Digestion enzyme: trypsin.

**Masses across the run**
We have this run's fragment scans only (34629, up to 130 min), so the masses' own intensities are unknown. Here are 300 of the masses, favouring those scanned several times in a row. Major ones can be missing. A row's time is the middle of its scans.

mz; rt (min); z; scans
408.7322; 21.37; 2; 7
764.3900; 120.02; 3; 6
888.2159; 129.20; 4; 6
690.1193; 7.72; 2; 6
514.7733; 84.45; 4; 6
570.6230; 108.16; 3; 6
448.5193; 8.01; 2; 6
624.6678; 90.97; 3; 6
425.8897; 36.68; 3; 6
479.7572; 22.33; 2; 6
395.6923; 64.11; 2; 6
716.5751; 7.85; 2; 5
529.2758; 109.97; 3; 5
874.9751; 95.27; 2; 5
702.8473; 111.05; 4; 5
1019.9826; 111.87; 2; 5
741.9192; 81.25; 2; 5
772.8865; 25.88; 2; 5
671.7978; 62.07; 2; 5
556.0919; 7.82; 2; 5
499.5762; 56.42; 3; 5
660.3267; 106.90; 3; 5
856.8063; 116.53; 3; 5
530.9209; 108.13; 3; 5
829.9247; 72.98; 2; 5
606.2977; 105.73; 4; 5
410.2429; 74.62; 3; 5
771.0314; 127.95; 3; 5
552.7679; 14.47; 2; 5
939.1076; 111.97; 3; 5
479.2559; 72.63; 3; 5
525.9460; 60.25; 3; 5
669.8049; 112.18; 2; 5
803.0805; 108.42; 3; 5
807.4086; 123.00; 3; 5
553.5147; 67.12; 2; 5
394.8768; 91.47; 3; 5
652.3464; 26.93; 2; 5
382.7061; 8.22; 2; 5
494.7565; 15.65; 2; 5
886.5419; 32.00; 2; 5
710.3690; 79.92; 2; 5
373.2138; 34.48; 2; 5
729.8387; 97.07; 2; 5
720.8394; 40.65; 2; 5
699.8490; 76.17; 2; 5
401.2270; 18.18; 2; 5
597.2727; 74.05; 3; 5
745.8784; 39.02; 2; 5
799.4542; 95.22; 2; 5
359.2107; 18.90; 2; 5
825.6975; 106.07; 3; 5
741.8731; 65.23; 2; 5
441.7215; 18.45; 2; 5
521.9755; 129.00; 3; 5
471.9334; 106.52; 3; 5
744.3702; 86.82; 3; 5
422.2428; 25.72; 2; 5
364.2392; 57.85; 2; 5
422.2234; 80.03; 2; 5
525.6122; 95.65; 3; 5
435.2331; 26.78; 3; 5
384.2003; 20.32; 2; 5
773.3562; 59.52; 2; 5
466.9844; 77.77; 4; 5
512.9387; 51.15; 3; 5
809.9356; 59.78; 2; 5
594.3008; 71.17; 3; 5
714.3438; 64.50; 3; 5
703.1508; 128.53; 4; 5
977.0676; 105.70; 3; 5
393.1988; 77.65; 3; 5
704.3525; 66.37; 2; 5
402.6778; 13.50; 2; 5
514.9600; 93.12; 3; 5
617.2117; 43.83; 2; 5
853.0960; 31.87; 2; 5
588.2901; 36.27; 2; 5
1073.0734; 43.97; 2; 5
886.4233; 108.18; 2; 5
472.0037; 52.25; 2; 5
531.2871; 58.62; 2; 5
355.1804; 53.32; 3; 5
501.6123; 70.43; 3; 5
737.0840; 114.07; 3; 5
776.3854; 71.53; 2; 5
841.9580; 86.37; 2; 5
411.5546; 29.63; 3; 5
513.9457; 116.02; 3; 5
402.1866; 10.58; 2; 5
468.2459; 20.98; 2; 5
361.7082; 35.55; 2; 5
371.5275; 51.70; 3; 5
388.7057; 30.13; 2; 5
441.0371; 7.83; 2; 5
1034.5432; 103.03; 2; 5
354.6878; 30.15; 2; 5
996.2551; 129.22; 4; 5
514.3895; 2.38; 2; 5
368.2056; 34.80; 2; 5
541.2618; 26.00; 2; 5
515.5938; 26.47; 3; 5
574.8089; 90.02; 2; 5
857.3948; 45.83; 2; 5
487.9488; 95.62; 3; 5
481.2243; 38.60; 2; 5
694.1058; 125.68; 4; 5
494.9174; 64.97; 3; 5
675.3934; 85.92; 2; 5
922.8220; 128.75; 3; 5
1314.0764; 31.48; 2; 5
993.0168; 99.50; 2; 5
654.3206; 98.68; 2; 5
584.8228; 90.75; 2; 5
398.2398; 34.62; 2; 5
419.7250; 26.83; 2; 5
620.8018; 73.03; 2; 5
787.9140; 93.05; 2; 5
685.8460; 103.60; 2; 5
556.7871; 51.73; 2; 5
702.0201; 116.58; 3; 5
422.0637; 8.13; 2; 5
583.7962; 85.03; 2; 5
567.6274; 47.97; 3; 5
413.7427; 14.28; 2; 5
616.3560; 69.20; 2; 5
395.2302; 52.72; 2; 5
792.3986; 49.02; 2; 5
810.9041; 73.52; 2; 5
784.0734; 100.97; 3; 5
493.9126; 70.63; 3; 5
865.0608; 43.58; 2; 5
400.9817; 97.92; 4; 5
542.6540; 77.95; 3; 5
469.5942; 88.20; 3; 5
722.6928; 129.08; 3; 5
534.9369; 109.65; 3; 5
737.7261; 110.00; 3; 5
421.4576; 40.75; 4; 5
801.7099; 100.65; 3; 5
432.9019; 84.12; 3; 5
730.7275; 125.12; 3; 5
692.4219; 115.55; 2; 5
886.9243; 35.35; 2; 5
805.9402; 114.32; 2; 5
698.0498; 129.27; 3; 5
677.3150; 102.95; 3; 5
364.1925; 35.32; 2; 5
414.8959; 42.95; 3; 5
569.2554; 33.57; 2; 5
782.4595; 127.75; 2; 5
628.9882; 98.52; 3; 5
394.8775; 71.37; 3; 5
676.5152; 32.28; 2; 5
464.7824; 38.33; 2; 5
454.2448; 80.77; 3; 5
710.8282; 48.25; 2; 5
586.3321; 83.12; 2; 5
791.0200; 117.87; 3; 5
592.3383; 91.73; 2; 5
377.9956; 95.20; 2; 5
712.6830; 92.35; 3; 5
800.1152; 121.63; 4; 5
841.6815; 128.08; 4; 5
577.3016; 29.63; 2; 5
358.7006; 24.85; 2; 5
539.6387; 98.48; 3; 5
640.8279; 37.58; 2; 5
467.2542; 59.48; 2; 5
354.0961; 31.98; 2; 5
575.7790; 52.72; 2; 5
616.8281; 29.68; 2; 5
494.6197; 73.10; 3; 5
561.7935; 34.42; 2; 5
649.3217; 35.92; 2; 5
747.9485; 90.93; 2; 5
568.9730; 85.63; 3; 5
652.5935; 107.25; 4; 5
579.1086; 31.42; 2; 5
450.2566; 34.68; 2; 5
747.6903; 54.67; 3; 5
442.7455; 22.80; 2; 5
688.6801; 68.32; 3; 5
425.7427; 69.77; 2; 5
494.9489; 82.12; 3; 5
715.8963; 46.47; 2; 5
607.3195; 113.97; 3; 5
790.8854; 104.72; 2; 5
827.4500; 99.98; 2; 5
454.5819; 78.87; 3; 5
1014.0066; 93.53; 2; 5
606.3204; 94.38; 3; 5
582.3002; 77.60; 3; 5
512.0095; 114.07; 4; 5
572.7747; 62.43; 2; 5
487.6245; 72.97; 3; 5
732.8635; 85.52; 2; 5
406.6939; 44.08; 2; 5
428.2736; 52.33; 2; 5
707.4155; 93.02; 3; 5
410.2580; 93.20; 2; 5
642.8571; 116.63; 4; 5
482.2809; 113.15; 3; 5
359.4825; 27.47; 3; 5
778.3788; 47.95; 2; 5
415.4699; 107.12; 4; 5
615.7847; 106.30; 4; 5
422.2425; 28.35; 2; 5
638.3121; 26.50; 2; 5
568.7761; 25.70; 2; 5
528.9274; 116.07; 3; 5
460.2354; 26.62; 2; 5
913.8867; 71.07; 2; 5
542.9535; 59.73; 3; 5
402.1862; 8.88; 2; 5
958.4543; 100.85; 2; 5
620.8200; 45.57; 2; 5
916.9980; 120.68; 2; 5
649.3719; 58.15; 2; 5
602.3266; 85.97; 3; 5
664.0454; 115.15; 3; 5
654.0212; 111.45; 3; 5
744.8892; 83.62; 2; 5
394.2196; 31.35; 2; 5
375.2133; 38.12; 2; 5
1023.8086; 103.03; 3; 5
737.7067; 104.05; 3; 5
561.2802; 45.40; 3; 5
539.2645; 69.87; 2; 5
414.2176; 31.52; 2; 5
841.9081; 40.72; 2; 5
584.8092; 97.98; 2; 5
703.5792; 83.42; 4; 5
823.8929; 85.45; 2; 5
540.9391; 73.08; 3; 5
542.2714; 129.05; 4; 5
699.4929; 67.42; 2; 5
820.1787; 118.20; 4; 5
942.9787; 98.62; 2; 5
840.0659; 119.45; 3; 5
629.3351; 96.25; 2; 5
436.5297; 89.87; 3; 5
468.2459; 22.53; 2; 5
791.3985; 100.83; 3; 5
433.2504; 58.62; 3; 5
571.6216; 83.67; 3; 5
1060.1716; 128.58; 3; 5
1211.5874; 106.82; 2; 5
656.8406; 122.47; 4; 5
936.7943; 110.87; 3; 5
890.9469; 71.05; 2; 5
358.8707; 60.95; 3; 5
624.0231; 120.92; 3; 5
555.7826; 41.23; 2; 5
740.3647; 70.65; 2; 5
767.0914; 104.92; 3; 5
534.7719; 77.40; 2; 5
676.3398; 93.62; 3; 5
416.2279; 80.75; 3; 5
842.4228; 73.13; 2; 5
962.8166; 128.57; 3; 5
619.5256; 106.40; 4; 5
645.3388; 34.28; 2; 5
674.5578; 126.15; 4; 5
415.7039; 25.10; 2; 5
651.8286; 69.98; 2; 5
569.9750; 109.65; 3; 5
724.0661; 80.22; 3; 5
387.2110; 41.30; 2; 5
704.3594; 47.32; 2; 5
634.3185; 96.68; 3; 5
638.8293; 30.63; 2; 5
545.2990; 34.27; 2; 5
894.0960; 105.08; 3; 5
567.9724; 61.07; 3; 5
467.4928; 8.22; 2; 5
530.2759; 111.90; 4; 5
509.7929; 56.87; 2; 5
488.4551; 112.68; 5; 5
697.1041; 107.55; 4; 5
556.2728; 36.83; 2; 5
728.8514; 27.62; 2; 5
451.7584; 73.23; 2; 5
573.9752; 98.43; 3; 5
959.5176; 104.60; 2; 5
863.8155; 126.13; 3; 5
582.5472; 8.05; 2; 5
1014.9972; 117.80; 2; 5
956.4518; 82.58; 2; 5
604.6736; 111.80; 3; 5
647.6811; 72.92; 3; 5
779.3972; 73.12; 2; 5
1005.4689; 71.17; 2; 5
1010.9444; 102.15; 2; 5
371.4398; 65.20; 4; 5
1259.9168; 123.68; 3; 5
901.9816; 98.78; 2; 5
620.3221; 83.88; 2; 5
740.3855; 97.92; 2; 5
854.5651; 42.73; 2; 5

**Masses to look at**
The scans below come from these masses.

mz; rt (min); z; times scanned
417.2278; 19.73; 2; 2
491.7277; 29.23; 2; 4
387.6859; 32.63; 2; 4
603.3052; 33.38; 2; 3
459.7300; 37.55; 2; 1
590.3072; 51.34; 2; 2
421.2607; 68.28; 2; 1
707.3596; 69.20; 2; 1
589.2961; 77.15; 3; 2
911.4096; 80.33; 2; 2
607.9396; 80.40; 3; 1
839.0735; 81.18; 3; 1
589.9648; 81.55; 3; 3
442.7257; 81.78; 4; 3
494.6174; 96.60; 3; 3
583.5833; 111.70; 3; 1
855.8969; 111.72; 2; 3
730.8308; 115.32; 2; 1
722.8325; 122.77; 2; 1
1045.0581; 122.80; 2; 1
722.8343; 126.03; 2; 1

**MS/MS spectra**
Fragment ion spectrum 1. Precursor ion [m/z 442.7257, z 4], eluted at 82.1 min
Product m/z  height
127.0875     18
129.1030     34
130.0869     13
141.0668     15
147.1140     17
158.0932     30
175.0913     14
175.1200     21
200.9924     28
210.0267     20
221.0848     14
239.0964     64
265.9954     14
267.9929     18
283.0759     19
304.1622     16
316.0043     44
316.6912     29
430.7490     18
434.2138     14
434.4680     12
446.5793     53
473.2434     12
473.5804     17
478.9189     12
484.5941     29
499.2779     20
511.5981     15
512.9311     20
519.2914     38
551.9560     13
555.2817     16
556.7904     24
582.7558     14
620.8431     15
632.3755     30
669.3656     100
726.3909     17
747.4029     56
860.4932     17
Peptide: NAMNPKDHIDLSKER
ID confidence: very strong, 99%
Assignments: {"158.0932": "a2", "175.1200": "y1", "304.1622": "y2", "316.6912": "y5²⁺", "430.7490": "y7²⁺", "446.5793": "y11³⁺", "484.5941": "y12³⁺", "499.2779": "y8²⁺", "519.2914": "y4", "551.9560": "y14³⁺", "556.7904": "y9²⁺", "620.8431": "y10²⁺", "632.3755": "y5", "669.3656": "y11²⁺", "726.3909": "y12²⁺", "747.4029": "y6", "860.4932": "y7"}

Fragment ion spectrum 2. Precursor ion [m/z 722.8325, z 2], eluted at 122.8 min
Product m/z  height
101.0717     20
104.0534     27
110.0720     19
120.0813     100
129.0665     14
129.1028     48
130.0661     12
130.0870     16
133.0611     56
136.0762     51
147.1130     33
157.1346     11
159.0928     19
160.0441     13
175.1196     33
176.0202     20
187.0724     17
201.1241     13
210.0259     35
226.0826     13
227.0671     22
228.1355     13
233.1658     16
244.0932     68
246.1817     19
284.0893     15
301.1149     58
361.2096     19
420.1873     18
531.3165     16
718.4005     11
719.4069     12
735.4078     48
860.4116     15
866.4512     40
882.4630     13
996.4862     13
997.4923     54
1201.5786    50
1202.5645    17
Peptide: DQGFMMGFGIDVK
ID confidence: very strong, 99%
Assignments: {"101.0717": "Imm-Q", "104.0534": "Imm-M", "120.0813": "Imm-F", "129.1028": "y1-H2O", "130.0870": "y1-NH3", "147.1130": "y1", "226.0826": "b2-H2O", "227.0671": "b2-NH3", "244.0932": "b2", "246.1817": "y2", "284.0893": "b3-NH3", "301.1149": "b3", "361.2096": "y3", "531.3165": "y5", "735.4078": "y7", "866.4512": "y8", "997.4923": "y9", "1201.5786": "y11"}

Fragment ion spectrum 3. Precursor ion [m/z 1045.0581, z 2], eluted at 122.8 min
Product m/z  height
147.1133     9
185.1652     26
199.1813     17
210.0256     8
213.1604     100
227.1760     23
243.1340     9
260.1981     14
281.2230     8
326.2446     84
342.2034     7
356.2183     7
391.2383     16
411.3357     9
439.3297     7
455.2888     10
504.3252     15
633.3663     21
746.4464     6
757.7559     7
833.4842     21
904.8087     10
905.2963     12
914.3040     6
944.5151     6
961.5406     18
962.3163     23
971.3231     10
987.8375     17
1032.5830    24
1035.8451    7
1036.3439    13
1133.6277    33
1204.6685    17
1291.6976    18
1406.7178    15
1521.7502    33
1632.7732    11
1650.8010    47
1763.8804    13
Peptide: VLLIEDDSATAQSIELMLK
ID confidence: very strong, 99%
Assignments: {"147.1133": "y1", "185.1652": "a2", "199.1813": "int(LL-CO)", "213.1604": "b2", "227.1760": "int(LL)", "243.1340": "int(IE)", "260.1981": "y2", "326.2446": "b3", "356.2183": "int(LIE)", "391.2383": "y3", "411.3357": "a4", "439.3297": "b4", "504.3252": "y4", "633.3663": "y5", "746.4464": "y6", "833.4842": "y7", "944.5151": "y8-NH3", "961.5406": "y8", "1032.5830": "y9", "1133.6277": "y10", "1204.6685": "y11", "1291.6976": "y12", "1406.7178": "y13", "1521.7502": "y14", "1632.7732": "y15-H2O", "1650.8010": "y15", "1763.8804": "y16"}

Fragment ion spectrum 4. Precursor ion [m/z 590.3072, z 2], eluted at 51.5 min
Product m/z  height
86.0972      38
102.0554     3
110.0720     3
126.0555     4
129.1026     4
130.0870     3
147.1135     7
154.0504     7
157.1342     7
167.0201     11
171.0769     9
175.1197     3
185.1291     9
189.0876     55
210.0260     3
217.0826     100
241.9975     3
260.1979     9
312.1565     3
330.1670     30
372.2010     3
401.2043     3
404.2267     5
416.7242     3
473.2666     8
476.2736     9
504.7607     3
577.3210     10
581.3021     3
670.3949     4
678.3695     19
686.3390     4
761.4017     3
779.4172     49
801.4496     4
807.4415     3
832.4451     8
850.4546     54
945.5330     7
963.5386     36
Peptide: SELATTTSELK
ID confidence: very strong, 99%
Assignments: {"86.0972": "Imm-L/I", "102.0554": "Imm-E", "129.1026": "y1-H2O", "130.0870": "y1-NH3", "147.1135": "y1", "157.1342": "int(LA-CO)", "185.1291": "int(LA)", "189.0876": "a2", "217.0826": "b2", "260.1979": "y2", "312.1565": "b3-H2O", "330.1670": "b3", "401.2043": "b4", "416.7242": "y8-H2O²⁺", "473.2666": "y9-H2O²⁺", "476.2736": "y4", "577.3210": "y5", "581.3021": "prec-H2O²⁺", "678.3695": "y6", "686.3390": "b7-H2O", "761.4017": "y7-H2O", "779.4172": "y7", "832.4451": "y8-H2O", "850.4546": "y8", "945.5330": "y9-H2O", "963.5386": "y9"}

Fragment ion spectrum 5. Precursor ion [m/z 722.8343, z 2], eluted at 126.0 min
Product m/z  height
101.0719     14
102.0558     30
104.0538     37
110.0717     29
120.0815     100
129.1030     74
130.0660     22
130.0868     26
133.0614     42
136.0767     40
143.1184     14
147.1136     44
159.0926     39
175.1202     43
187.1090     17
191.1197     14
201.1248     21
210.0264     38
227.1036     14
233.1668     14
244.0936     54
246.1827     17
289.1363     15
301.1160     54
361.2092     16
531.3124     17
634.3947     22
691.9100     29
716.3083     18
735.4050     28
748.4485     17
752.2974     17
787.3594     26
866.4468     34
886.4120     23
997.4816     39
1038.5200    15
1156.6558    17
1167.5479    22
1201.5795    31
The same precursor as scan 2, but 3 min later. The peaks in common include scan 2's y1, y2, y3, y5, y7, y8, y9 and y11.
Peptide: DQGFMMGFGIDVK
ID confidence: very strong, 99%
Assignments: {"101.0719": "Imm-Q", "104.0538": "Imm-M", "120.0815": "Imm-F", "129.1030": "y1-H2O", "130.0868": "y1-NH3", "147.1136": "y1", "244.0936": "b2", "246.1827": "y2", "301.1160": "b3", "361.2092": "y3", "531.3124": "y5", "735.4050": "y7", "866.4468": "y8", "997.4816": "y9", "1201.5795": "y11"}

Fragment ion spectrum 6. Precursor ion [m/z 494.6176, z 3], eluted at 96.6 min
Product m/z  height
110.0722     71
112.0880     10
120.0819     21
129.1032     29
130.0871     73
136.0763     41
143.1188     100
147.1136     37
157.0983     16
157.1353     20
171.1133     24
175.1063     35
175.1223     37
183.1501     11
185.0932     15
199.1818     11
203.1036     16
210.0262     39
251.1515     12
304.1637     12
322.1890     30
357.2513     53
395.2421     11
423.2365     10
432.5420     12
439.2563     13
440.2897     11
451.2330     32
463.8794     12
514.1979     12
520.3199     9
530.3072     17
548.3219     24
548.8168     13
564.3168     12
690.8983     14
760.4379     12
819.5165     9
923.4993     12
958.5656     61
Peptide: TTALHPDLLYPIK
ID confidence: very strong, 99%
Assignments: {"110.0722": "Imm-H", "129.1032": "y1-H2O", "130.0871": "y1-NH3", "136.0763": "Imm-Y", "147.1136": "y1", "175.1063": "a2", "185.0932": "b2-H2O", "203.1036": "b2", "251.1515": "int(LH)", "322.1890": "int(ALH)", "357.2513": "y3", "423.2365": "int(TALH)", "439.2563": "int(PDLL)", "520.3199": "y4", "548.3219": "y9²⁺", "690.8983": "y12²⁺", "958.5656": "y8"}

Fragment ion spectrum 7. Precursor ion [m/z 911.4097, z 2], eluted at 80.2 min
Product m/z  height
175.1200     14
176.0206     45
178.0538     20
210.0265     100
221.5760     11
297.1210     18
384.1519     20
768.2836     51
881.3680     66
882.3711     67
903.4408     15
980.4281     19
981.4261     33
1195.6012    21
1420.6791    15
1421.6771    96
Peptide: EGQSPETLVIAC[+57.0215]C[+57.0215]DSR
ID confidence: strong, 90%
Assignments: {"175.1200": "y1", "297.1210": "b3-H2O", "384.1519": "b4-H2O", "768.2836": "y6", "881.3680": "y7", "882.3711": "y7+i", "980.4281": "y8", "1420.6791": "y12"}

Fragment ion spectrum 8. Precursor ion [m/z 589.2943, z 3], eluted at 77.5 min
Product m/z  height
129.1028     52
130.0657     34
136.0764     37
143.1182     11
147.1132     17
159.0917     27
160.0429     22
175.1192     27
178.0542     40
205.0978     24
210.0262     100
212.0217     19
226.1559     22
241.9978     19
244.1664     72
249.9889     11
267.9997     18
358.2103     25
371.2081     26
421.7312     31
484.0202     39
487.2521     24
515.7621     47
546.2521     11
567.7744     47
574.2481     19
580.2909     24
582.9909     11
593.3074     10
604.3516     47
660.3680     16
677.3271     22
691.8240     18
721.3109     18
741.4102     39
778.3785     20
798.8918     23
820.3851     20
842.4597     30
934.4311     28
Peptide: AWGEKFGM[+15.9949]THFVNPK selected as M+1
ID confidence: weak, 55%
Runners-up: AW[+15.9949]GEKFGMTHFVNPK selected as M+1, very weak, 25%
Assignments, assuming the first: {"129.1028": "y1-H2O", "147.1132": "y1", "159.0917": "Imm-W", "226.1559": "y2-H2O", "244.1664": "y2", "358.2103": "y3", "371.2081": "y6²⁺", "421.7312": "y7²⁺", "604.3516": "y5", "741.4102": "y6", "842.4597": "y7"}

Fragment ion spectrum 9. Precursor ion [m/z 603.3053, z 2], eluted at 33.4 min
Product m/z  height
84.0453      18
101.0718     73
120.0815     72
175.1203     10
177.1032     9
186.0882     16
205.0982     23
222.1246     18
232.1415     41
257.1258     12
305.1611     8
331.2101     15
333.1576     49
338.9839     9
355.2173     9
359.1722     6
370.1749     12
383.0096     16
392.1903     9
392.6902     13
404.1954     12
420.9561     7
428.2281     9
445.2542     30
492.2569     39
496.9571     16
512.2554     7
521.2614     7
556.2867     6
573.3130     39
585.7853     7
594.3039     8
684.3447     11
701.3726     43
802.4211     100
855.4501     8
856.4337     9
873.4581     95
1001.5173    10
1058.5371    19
Peptide: FGQATQQNVGR
ID confidence: very strong, 99%
Assignments: {"84.0453": "Imm-Q-NH3", "101.0718": "Imm-Q", "120.0815": "Imm-F", "175.1203": "y1", "177.1032": "a2", "186.0882": "int(GQ)", "205.0982": "b2", "232.1415": "y2", "257.1258": "int(QQ)", "305.1611": "a3", "331.2101": "y3", "333.1576": "b3", "404.1954": "b4", "428.2281": "y4-NH3", "445.2542": "y4", "492.2569": "y9-H2O²⁺", "521.2614": "y10-NH3²⁺", "556.2867": "y5-NH3", "573.3130": "y5", "594.3039": "prec-H2O²⁺", "684.3447": "y6-NH3", "701.3726": "y6", "802.4211": "y7", "855.4501": "y8-H2O", "856.4337": "y8-NH3", "873.4581": "y8", "1001.5173": "y9", "1058.5371": "y10"}

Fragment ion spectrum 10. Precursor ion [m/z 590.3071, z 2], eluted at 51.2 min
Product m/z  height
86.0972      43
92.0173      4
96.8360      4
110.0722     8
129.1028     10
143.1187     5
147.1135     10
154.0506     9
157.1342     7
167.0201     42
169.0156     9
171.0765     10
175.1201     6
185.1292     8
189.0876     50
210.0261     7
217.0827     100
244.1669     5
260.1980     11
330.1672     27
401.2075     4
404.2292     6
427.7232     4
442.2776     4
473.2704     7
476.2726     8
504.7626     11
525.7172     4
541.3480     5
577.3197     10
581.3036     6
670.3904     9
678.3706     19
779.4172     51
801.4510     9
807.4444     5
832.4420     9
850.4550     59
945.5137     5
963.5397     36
The same precursor as scan 4 and at about the same time. Shared peaks include that scan's y1, y2, y4, y5, y6, y7, y8 and y9.
Peptide: SELATTTSELK
ID confidence: very strong, 99%
Assignments: {"86.0972": "Imm-L/I", "129.1028": "y1-H2O", "147.1135": "y1", "157.1342": "int(LA-CO)", "185.1292": "int(LA)", "189.0876": "a2", "217.0827": "b2", "260.1980": "y2", "330.1672": "b3", "401.2075": "b4", "473.2704": "y9-H2O²⁺", "476.2726": "y4", "577.3197": "y5", "581.3036": "prec-H2O²⁺", "678.3706": "y6", "779.4172": "y7", "832.4420": "y8-H2O", "850.4550": "y8", "963.5397": "y9"}

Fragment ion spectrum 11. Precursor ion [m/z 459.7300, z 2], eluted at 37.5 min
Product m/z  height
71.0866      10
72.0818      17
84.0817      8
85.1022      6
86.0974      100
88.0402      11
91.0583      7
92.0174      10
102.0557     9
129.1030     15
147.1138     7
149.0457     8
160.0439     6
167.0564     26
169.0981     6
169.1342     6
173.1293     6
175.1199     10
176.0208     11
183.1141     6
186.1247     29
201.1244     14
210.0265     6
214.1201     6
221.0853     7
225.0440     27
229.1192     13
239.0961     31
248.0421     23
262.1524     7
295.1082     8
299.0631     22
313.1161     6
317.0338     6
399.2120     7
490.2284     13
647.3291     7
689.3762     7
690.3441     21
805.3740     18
Peptide: IDSIEEGR
ID confidence: very strong, 98%
Assignments: {"86.0974": "Imm-L/I", "88.0402": "Imm-D", "102.0557": "Imm-E", "175.1199": "y1", "201.1244": "a2", "229.1192": "b2", "490.2284": "y4", "690.3441": "y6", "805.3740": "y7"}

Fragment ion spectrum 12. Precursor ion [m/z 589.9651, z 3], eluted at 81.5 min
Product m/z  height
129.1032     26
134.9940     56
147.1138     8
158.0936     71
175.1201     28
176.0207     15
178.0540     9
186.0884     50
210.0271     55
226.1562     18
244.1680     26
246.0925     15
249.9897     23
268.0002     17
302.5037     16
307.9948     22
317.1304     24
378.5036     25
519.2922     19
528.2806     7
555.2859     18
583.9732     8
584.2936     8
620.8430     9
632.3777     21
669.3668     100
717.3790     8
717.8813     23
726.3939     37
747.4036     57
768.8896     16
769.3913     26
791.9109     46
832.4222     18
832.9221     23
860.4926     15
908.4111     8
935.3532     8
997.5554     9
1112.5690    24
The same neutral mass as scan 1, at another charge. Shared peaks include scan 1's y1, y4, y5, y6, y7, y10²⁺, y11²⁺ and y12²⁺.
Peptide: NAMNPKDHIDLSKER
ID confidence: very strong, 99%
Assignments: {"158.0936": "a2", "175.1201": "y1", "186.0884": "b2", "226.1562": "int(PK)", "246.0925": "int(MN)", "317.1304": "b3", "519.2922": "y4", "584.2936": "prec-NH3³⁺", "620.8430": "y10²⁺", "632.3777": "y5", "669.3668": "y11²⁺", "717.3790": "y12-H2O²⁺", "717.8813": "y12-NH3²⁺", "726.3939": "y12²⁺", "747.4036": "y6", "791.9109": "y13²⁺", "860.4926": "y7", "908.4111": "b8", "997.5554": "y8", "1112.5690": "y9"}

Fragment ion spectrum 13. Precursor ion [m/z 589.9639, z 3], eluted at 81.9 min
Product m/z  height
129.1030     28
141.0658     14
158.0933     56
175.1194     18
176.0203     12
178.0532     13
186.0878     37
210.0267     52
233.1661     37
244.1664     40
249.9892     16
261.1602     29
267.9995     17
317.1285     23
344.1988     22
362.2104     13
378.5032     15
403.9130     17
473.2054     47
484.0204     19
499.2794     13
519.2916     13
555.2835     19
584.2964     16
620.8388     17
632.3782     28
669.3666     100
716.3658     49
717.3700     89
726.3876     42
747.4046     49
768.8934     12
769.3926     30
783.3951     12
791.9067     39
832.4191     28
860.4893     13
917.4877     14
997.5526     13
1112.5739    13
The same precursor as scan 12 and at about the same time. The peaks in common include scan 12's y6, y7, y8, y9, y10²⁺, y11²⁺, y12²⁺ and y13²⁺.
Peptide: NAMNPKDHIDLSKER
ID confidence: very strong, 99%
Assignments: {"158.0933": "a2", "175.1194": "y1", "186.0878": "b2", "317.1285": "b3", "499.2794": "y8²⁺", "519.2916": "y4", "584.2964": "prec-NH3³⁺", "620.8388": "y10²⁺", "632.3782": "y5", "669.3666": "y11²⁺", "726.3876": "y12²⁺", "747.4046": "y6", "783.3951": "y13-NH3²⁺", "791.9067": "y13²⁺", "860.4893": "y7", "997.5526": "y8", "1112.5739": "y9"}

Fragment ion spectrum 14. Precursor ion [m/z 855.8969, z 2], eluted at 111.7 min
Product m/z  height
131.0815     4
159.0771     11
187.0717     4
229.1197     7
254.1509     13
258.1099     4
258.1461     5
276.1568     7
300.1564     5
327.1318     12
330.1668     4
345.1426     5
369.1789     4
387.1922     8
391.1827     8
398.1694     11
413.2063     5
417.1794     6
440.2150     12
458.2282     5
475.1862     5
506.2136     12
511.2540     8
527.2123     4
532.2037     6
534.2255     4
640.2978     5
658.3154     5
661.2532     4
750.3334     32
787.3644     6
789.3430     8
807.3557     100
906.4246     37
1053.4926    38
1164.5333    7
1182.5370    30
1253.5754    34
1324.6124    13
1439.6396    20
Peptide: GTIDAAEFVGPFDDEK
ID confidence: very strong, 99%
Assignments: {"131.0815": "a2", "159.0771": "b2", "187.0717": "int(DA)", "229.1197": "int(ID)", "254.1509": "b3-H2O", "258.1099": "int(DAA)", "258.1461": "y2-H2O", "276.1568": "y2", "300.1564": "int(IDA)", "330.1668": "int(TID)", "369.1789": "b4-H2O", "387.1922": "b4", "391.1827": "y3", "417.1794": "int(GPFD)", "440.2150": "b5-H2O", "458.2282": "b5", "475.1862": "int(PFDD)", "506.2136": "y4", "511.2540": "b6-H2O", "640.2978": "b7-H2O", "750.3334": "y6", "787.3644": "b8-H2O", "789.3430": "y7-H2O", "807.3557": "y7", "906.4246": "y8", "1053.4926": "y9", "1164.5333": "y10-H2O", "1182.5370": "y10", "1253.5754": "y11", "1324.6124": "y12", "1439.6396": "y13"}

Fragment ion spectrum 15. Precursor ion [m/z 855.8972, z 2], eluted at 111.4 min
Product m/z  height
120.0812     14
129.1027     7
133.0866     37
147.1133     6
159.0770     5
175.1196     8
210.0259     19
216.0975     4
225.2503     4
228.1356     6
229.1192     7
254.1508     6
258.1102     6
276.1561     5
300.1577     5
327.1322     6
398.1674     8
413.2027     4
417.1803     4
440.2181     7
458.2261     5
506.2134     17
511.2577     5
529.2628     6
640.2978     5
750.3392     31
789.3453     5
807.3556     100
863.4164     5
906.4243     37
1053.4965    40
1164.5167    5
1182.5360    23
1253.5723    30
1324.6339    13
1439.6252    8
Same precursor as scan 14 and at about the same time. The peaks in common include scan 14's y4, y6, y7, y8, y9, y10, y11 and y13.
Peptide: GTIDAAEFVGPFDDEK
ID confidence: very strong, 99%
Assignments: {"120.0812": "Imm-F", "129.1027": "y1-H2O", "147.1133": "y1", "159.0770": "b2", "229.1192": "int(ID)", "254.1508": "b3-H2O", "258.1102": "int(DAA)", "276.1561": "y2", "300.1577": "int(IDA)", "417.1803": "int(GPFD)", "440.2181": "b5-H2O", "458.2261": "b5", "506.2134": "y4", "511.2577": "b6-H2O", "529.2628": "b6", "640.2978": "b7-H2O", "750.3392": "y6", "789.3453": "y7-H2O", "807.3556": "y7", "906.4243": "y8", "1053.4965": "y9", "1164.5167": "y10-H2O", "1182.5360": "y10", "1253.5723": "y11", "1439.6252": "y13"}

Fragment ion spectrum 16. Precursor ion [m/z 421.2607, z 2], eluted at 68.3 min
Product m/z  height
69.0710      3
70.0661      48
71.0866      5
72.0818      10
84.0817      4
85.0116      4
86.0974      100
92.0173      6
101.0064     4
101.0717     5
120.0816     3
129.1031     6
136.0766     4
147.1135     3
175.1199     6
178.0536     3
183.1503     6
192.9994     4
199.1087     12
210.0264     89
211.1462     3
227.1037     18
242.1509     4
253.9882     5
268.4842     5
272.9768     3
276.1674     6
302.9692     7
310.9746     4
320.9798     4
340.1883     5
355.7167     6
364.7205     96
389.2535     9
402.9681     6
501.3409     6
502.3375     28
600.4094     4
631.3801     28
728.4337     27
Peptide: IPELLTR
ID confidence: very strong, 98%
Assignments: {"70.0661": "Imm-P", "86.0974": "Imm-L/I", "175.1199": "y1", "183.1503": "a2", "199.1087": "int(PE-CO)", "211.1462": "b2", "227.1037": "int(PE)", "276.1674": "y2", "340.1883": "b3", "355.7167": "y6-H2O²⁺", "364.7205": "y6²⁺", "389.2535": "y3", "502.3375": "y4", "631.3801": "y5", "728.4337": "y6"}

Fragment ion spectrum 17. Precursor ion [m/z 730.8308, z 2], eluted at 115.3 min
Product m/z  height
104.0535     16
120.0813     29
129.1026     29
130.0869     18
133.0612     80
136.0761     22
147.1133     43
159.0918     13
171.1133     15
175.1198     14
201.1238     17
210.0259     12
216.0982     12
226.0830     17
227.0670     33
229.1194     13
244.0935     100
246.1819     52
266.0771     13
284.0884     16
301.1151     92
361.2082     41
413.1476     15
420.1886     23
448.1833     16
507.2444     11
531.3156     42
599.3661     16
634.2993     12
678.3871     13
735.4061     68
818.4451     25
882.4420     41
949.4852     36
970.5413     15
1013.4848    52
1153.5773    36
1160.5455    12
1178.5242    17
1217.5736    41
Relative to scan 5, this peptide measures about 15.99 Da heavier. Shared peaks include that scan's b2, b3, y1, y2, y3, y5 and y7. Moved by the same mass: scan 5's y8 to 882.4420, y9 to 1013.4848, y11 to 1217.5736.
Peptide: DQGFMM[+15.9949]GFGIDVK
ID confidence: very strong, 99%
Assignments: {"104.0535": "Imm-M", "120.0813": "Imm-F", "129.1026": "y1-H2O", "130.0869": "y1-NH3", "147.1133": "y1", "171.1133": "int(GI)", "201.1238": "int(ID-CO)", "216.0982": "a2", "226.0830": "b2-H2O", "227.0670": "b2-NH3", "229.1194": "int(ID)", "244.0935": "b2", "246.1819": "y2", "284.0884": "b3-NH3", "301.1151": "b3", "361.2082": "y3", "420.1886": "a4", "448.1833": "b4", "507.2444": "y9²⁺", "531.3156": "y5", "678.3871": "y6", "735.4061": "y7", "818.4451": "y8-CH4SO", "882.4420": "y8", "949.4852": "y9-CH4SO", "1013.4848": "y9", "1153.5773": "y11-CH4SO", "1160.5455": "y10", "1217.5736": "y11"}

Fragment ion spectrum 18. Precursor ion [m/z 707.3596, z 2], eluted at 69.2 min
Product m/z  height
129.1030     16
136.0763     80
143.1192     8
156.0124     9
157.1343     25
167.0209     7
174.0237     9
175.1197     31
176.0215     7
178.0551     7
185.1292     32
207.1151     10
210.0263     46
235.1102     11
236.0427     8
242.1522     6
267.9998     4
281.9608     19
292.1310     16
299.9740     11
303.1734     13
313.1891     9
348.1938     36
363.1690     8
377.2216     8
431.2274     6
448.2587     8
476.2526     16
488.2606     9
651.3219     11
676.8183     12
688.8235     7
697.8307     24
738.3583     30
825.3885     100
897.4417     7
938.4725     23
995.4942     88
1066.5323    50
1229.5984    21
Peptide: ALYAGISSYNAQR
ID confidence: very strong, 99%
Assignments: {"136.0763": "Imm-Y", "157.1343": "a2", "175.1197": "y1", "185.1292": "b2", "207.1151": "int(YA-CO)", "235.1102": "int(YA)", "242.1522": "int(AGI)", "292.1310": "int(YAG)", "348.1938": "b3", "448.2587": "a5", "476.2526": "b5", "488.2606": "y4", "651.3219": "y5", "738.3583": "y6", "825.3885": "y7", "938.4725": "y8", "995.4942": "y9", "1066.5323": "y10", "1229.5984": "y11"}

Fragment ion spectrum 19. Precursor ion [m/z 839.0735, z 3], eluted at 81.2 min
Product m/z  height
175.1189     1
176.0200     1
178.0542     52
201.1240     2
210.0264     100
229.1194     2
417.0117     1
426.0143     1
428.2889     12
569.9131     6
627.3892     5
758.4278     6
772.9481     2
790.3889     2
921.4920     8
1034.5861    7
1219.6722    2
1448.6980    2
Peptide: no peptide assigned

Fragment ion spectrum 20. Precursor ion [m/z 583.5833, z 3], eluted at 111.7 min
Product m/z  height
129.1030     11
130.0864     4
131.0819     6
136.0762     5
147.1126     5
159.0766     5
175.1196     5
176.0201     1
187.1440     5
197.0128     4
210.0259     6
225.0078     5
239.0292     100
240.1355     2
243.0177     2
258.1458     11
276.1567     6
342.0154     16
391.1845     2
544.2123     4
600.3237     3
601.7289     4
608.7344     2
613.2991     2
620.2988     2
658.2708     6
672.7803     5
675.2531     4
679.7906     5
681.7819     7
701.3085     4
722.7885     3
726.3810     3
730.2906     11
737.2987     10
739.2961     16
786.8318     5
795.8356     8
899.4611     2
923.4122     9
Peptide: GTIDAAEFVGPFDDEK and a calcium ion in place of two protons (+37.947 Da), position not fixed by the fragments
ID confidence: weak, 40%
Assignments: {"129.1030": "y1-H2O", "130.0864": "y1-NH3", "131.0819": "a2", "147.1126": "y1", "159.0766": "b2", "258.1458": "y2-H2O", "276.1567": "y2", "391.1845": "y3", "672.7803": "y12-H2O²⁺", "681.7819": "y12²⁺", "730.2906": "y13-H2O²⁺", "739.2961": "y13²⁺", "786.8318": "y14-H2O²⁺", "795.8356": "y14²⁺"}

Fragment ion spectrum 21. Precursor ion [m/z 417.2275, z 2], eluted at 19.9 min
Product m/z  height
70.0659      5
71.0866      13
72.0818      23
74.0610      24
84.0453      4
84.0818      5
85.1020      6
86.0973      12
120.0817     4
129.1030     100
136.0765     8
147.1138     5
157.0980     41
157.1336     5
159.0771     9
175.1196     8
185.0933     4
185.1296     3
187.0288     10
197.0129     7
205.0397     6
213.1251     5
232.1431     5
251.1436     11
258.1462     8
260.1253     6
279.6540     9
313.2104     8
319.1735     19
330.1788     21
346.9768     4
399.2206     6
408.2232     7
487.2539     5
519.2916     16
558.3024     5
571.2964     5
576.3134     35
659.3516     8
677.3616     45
Peptide: GVTGTVSGR
ID confidence: very strong, 99%
Assignments: {"72.0818": "Imm-V", "74.0610": "Imm-T", "129.1030": "a2", "157.0980": "b2", "159.0771": "int(TG)", "175.1196": "y1", "232.1431": "y2", "251.1436": "y5-H2O²⁺", "258.1462": "b3", "260.1253": "int(TGT)", "279.6540": "y6-H2O²⁺", "319.1735": "y3", "330.1788": "y7-H2O²⁺", "408.2232": "prec-H2O²⁺", "519.2916": "y5", "558.3024": "y6-H2O", "576.3134": "y6", "659.3516": "y7-H2O", "677.3616": "y7"}

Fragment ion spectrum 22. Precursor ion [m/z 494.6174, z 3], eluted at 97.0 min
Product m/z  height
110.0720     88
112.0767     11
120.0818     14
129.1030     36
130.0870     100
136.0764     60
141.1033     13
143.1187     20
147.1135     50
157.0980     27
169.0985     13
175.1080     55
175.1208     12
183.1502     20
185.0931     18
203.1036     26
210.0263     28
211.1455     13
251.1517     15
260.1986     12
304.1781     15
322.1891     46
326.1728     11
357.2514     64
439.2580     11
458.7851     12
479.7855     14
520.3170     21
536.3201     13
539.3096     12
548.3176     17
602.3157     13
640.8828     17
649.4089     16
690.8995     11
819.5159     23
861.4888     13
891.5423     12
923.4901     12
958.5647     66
Same precursor as scan 6 and at about the same time. Shared peaks include scan 6's b2, y1, y3, y4, y8, y9²⁺ and y12²⁺.
Peptide: TTALHPDLLYPIK
ID confidence: very strong, 99%
Assignments: {"110.0720": "Imm-H", "129.1030": "y1-H2O", "130.0870": "y1-NH3", "136.0764": "Imm-Y", "147.1135": "y1", "175.1080": "a2", "183.1502": "int(PI-CO)", "185.0931": "b2-H2O", "203.1036": "b2", "211.1455": "int(PI)", "251.1517": "int(LH)", "260.1986": "y2", "322.1891": "int(ALH)", "326.1728": "int(PDL)", "357.2514": "y3", "439.2580": "int(PDLL)", "479.7855": "y8²⁺", "520.3170": "y4", "539.3096": "y9-H2O²⁺", "548.3176": "y9²⁺", "690.8995": "y12²⁺", "958.5647": "y8"}

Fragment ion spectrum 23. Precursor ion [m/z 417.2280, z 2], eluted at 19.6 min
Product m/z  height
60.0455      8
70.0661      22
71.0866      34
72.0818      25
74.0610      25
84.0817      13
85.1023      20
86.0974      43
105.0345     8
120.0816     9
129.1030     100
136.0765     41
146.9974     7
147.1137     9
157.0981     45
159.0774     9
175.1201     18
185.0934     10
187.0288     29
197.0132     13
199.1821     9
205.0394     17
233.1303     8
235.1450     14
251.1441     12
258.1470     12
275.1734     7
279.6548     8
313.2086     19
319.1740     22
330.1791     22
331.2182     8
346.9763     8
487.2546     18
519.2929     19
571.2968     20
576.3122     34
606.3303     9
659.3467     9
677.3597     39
Same precursor as scan 21 and at about the same time. Recurring here: that scan's b2, b3, y1, y3, y5, y6 and y7.
Peptide: GVTGTVSGR
ID confidence: very strong, 99%
Assignments: {"60.0455": "Imm-S", "72.0818": "Imm-V", "74.0610": "Imm-T", "129.1030": "a2", "157.0981": "b2", "159.0774": "int(TG)", "175.1201": "y1", "251.1441": "y5-H2O²⁺", "258.1470": "b3", "279.6548": "y6-H2O²⁺", "319.1740": "y3", "330.1791": "y7-H2O²⁺", "519.2929": "y5", "576.3122": "y6", "659.3467": "b8", "677.3597": "y7"}

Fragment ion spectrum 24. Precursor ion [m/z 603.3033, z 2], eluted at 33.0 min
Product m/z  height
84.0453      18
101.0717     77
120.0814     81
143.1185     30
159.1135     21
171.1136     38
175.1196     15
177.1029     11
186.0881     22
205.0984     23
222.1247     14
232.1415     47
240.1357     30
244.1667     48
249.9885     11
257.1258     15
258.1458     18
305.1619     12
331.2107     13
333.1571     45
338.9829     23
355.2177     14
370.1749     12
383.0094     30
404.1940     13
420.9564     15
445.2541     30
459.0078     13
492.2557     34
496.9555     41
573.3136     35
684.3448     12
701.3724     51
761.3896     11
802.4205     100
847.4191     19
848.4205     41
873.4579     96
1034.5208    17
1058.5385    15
The same precursor as scan 9 and at about the same time. Shared peaks include that scan's y2, y3, y4, y5, y6, y7, y8 and y10.
Peptide: FGQATQQNVGR
ID confidence: very strong, 99%
Assignments: {"84.0453": "Imm-Q-NH3", "101.0717": "Imm-Q", "120.0814": "Imm-F", "175.1196": "y1", "177.1029": "a2", "186.0881": "int(GQ)", "205.0984": "b2", "232.1415": "y2", "257.1258": "int(QQ)", "305.1619": "a3", "331.2107": "y3", "333.1571": "b3", "404.1940": "b4", "445.2541": "y4", "492.2557": "y9-H2O²⁺", "573.3136": "y5", "684.3448": "y6-NH3", "701.3724": "y6", "802.4205": "y7", "873.4579": "y8", "1058.5385": "y10"}

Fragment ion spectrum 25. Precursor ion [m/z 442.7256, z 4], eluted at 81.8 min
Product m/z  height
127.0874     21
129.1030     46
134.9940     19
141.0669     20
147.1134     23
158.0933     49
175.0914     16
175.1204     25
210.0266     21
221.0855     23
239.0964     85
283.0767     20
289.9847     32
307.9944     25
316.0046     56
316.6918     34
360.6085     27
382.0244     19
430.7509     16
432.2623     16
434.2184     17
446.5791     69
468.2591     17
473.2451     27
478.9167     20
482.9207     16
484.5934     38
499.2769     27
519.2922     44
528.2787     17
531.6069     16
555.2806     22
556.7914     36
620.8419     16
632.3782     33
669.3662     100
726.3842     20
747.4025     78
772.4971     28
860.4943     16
Same neutral mass as scan 12, in a different charge state and at about the same time. The peaks in common include scan 12's y1, y4, y5, y6, y7, y10²⁺, y11²⁺ and y12²⁺.
Peptide: NAMNPKDHIDLSKER
ID confidence: very strong, 99%
Assignments: {"158.0933": "a2", "175.1204": "y1", "316.6918": "y5²⁺", "430.7509": "y7²⁺", "432.2623": "y3", "446.5791": "y11³⁺", "484.5934": "y12³⁺", "499.2769": "y8²⁺", "519.2922": "y4", "528.2787": "y13³⁺", "556.7914": "y9²⁺", "620.8419": "y10²⁺", "632.3782": "y5", "669.3662": "y11²⁺", "726.3842": "y12²⁺", "747.4025": "y6", "860.4943": "y7"}

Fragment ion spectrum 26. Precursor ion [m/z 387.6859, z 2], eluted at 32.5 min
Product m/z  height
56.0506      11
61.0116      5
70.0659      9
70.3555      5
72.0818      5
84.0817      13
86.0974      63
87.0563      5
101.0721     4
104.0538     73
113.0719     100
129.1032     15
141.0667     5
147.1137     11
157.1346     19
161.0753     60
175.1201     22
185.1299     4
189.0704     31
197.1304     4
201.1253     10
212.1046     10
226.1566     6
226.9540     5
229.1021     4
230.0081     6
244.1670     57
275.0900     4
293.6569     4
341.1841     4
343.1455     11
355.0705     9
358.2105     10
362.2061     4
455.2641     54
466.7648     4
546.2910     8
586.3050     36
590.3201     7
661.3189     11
Peptide: GMMPNPK
ID confidence: very strong, 99%
Assignments: {"70.0659": "Imm-P", "84.0817": "Imm-K-NH3", "87.0563": "Imm-N", "104.0538": "Imm-M", "129.1032": "y1-H2O", "147.1137": "y1", "161.0753": "a2", "189.0704": "b2", "212.1046": "int(PN)", "226.1566": "y2-H2O", "229.1021": "int(MP)", "244.1670": "y2", "293.6569": "y5²⁺", "341.1841": "y3-NH3", "343.1455": "int(MPN)", "358.2105": "y3", "455.2641": "y4", "586.3050": "y5"}

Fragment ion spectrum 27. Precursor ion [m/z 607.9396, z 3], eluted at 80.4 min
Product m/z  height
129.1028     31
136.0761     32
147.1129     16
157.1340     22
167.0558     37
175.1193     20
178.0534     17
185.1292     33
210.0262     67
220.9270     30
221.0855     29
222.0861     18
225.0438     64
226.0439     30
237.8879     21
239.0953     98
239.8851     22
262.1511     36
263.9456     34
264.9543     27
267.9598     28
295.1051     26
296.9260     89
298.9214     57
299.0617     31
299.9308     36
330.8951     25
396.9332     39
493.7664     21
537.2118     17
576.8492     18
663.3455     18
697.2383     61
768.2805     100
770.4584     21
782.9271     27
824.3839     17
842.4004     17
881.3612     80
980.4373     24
The same neutral mass as scan 7, at another charge and at about the same time. Shared peaks include scan 7's y1, y6, y7 and y8.
Peptide: EGQSPETLVIAC[+57.0215]C[+57.0215]DSR
ID confidence: strong, 90%
Assignments: {"175.1193": "y1", "262.1511": "y2", "537.2118": "y4", "697.2383": "y5", "768.2805": "y6", "824.3839": "b8-H2O", "842.4004": "b8", "881.3612": "y7", "980.4373": "y8"}

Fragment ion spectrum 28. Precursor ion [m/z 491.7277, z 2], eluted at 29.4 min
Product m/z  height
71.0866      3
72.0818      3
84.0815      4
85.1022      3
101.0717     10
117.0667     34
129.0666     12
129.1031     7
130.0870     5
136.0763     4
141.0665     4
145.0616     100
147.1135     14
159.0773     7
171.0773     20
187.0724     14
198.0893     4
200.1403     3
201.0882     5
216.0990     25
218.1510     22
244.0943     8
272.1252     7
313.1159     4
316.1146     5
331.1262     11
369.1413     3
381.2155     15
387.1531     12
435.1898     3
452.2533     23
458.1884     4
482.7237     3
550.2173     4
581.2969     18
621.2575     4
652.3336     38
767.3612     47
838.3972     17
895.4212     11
Peptide: SGADAEAYAK
ID confidence: very strong, 99%
Assignments: {"84.0815": "Imm-K-NH3", "101.0717": "int(GA-CO)", "117.0667": "a2", "129.0666": "int(GA)", "129.1031": "y1-H2O", "130.0870": "y1-NH3", "136.0763": "Imm-Y", "145.0616": "b2", "147.1135": "y1", "159.0773": "int(AD-CO)", "187.0724": "int(AD)", "198.0893": "b3-H2O", "200.1403": "y2-H2O", "201.0882": "int(AE)", "216.0990": "b3", "218.1510": "y2", "244.0943": "int(GAD)", "272.1252": "int(AEA)", "313.1159": "b4-H2O", "316.1146": "int(DAE)", "331.1262": "b4", "381.2155": "y3", "387.1531": "int(ADAE)", "435.1898": "int(AEAY)", "452.2533": "y4", "482.7237": "prec-H2O²⁺", "581.2969": "y5", "652.3336": "y6", "767.3612": "y7", "838.3972": "y8", "895.4212": "y9"}

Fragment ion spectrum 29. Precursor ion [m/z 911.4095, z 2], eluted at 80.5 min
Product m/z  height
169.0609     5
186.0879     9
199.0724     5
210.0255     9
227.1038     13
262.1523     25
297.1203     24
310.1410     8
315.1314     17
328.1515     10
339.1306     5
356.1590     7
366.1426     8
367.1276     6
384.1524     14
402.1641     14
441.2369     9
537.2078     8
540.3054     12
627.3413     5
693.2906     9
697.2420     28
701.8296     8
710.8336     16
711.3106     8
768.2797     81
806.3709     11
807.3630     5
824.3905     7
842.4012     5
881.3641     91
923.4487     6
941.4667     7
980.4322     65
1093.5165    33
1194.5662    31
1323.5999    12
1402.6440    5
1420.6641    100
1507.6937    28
Same precursor as scan 7 and at about the same time. The peaks in common include that scan's y6, y7, y8 and y12.
Peptide: EGQSPETLVIAC[+57.0215]C[+57.0215]DSR
ID confidence: very strong, 99%
Assignments: {"169.0609": "b2-H2O", "186.0879": "int(GQ)", "227.1038": "int(PE)", "262.1523": "y2", "297.1203": "b3-H2O", "310.1410": "int(PET-H2O)", "315.1314": "b3", "328.1515": "int(PET)", "384.1524": "b4-H2O", "402.1641": "b4", "441.2369": "int(PETL)", "537.2078": "y4", "540.3054": "int(PETLV)", "697.2420": "y5", "701.8296": "y12-H2O²⁺", "710.8336": "y12²⁺", "768.2797": "y6", "881.3641": "y7", "923.4487": "b9-H2O", "941.4667": "b9", "980.4322": "y8", "1093.5165": "y9", "1194.5662": "y10", "1323.5999": "y11", "1402.6440": "y12-H2O", "1420.6641": "y12", "1507.6937": "y13"}

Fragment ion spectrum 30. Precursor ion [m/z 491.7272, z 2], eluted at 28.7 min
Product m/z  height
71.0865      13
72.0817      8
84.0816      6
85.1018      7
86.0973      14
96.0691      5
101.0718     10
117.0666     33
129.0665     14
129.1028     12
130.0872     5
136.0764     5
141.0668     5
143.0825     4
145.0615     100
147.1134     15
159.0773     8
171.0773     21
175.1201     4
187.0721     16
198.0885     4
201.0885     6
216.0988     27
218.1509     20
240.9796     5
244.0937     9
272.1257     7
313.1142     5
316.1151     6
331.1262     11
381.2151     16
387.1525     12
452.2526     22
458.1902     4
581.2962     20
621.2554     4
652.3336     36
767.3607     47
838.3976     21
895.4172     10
The same precursor as scan 28. The peaks in common include that scan's y2, y3, y4, y5, y6, y7, y8 and y9.
Peptide: SGADAEAYAK
ID confidence: very strong, 99%
Assignments: {"84.0816": "Imm-K-NH3", "101.0718": "int(GA-CO)", "117.0666": "a2", "129.0665": "int(GA)", "129.1028": "y1-H2O", "130.0872": "y1-NH3", "136.0764": "Imm-Y", "145.0615": "b2", "147.1134": "y1", "159.0773": "int(AD-CO)", "187.0721": "int(AD)", "198.0885": "b3-H2O", "201.0885": "int(AE)", "216.0988": "b3", "218.1509": "y2", "244.0937": "int(GAD)", "272.1257": "int(AEA)", "313.1142": "b4-H2O", "316.1151": "int(DAE)", "331.1262": "b4", "381.2151": "y3", "387.1525": "int(ADAE)", "452.2526": "y4", "581.2962": "y5", "652.3336": "y6", "767.3607": "y7", "838.3976": "y8", "895.4172": "y9"}

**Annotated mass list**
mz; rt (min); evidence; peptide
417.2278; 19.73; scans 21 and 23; GVTGTVSGR
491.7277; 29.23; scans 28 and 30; SGADAEAYAK
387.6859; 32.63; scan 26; GMMPNPK
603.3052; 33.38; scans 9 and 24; FGQATQQNVGR
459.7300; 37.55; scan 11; IDSIEEGR
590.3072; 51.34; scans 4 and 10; SELATTTSELK
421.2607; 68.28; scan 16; IPELLTR
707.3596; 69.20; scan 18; ALYAGISSYNAQR
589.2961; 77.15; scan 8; AWGEKFGM[+15.9949]THFVNPK selected as M+1 (uncertain)
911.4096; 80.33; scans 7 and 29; EGQSPETLVIAC[+57.0215]C[+57.0215]DSR
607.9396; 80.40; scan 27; EGQSPETLVIAC[+57.0215]C[+57.0215]DSR
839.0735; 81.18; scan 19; unassigned
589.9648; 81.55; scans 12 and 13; NAMNPKDHIDLSKER
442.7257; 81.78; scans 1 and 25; NAMNPKDHIDLSKER
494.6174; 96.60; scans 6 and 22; TTALHPDLLYPIK
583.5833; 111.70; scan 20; GTIDAAEFVGPFDDEK and a calcium ion in place of two protons (+37.947 Da), position not fixed by the fragments (only a guess)
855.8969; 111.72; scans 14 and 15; GTIDAAEFVGPFDDEK
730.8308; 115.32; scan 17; DQGFMM[+15.9949]GFGIDVK
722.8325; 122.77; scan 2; DQGFMMGFGIDVK
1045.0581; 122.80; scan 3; VLLIEDDSATAQSIELMLK
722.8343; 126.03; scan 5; DQGFMMGFGIDVK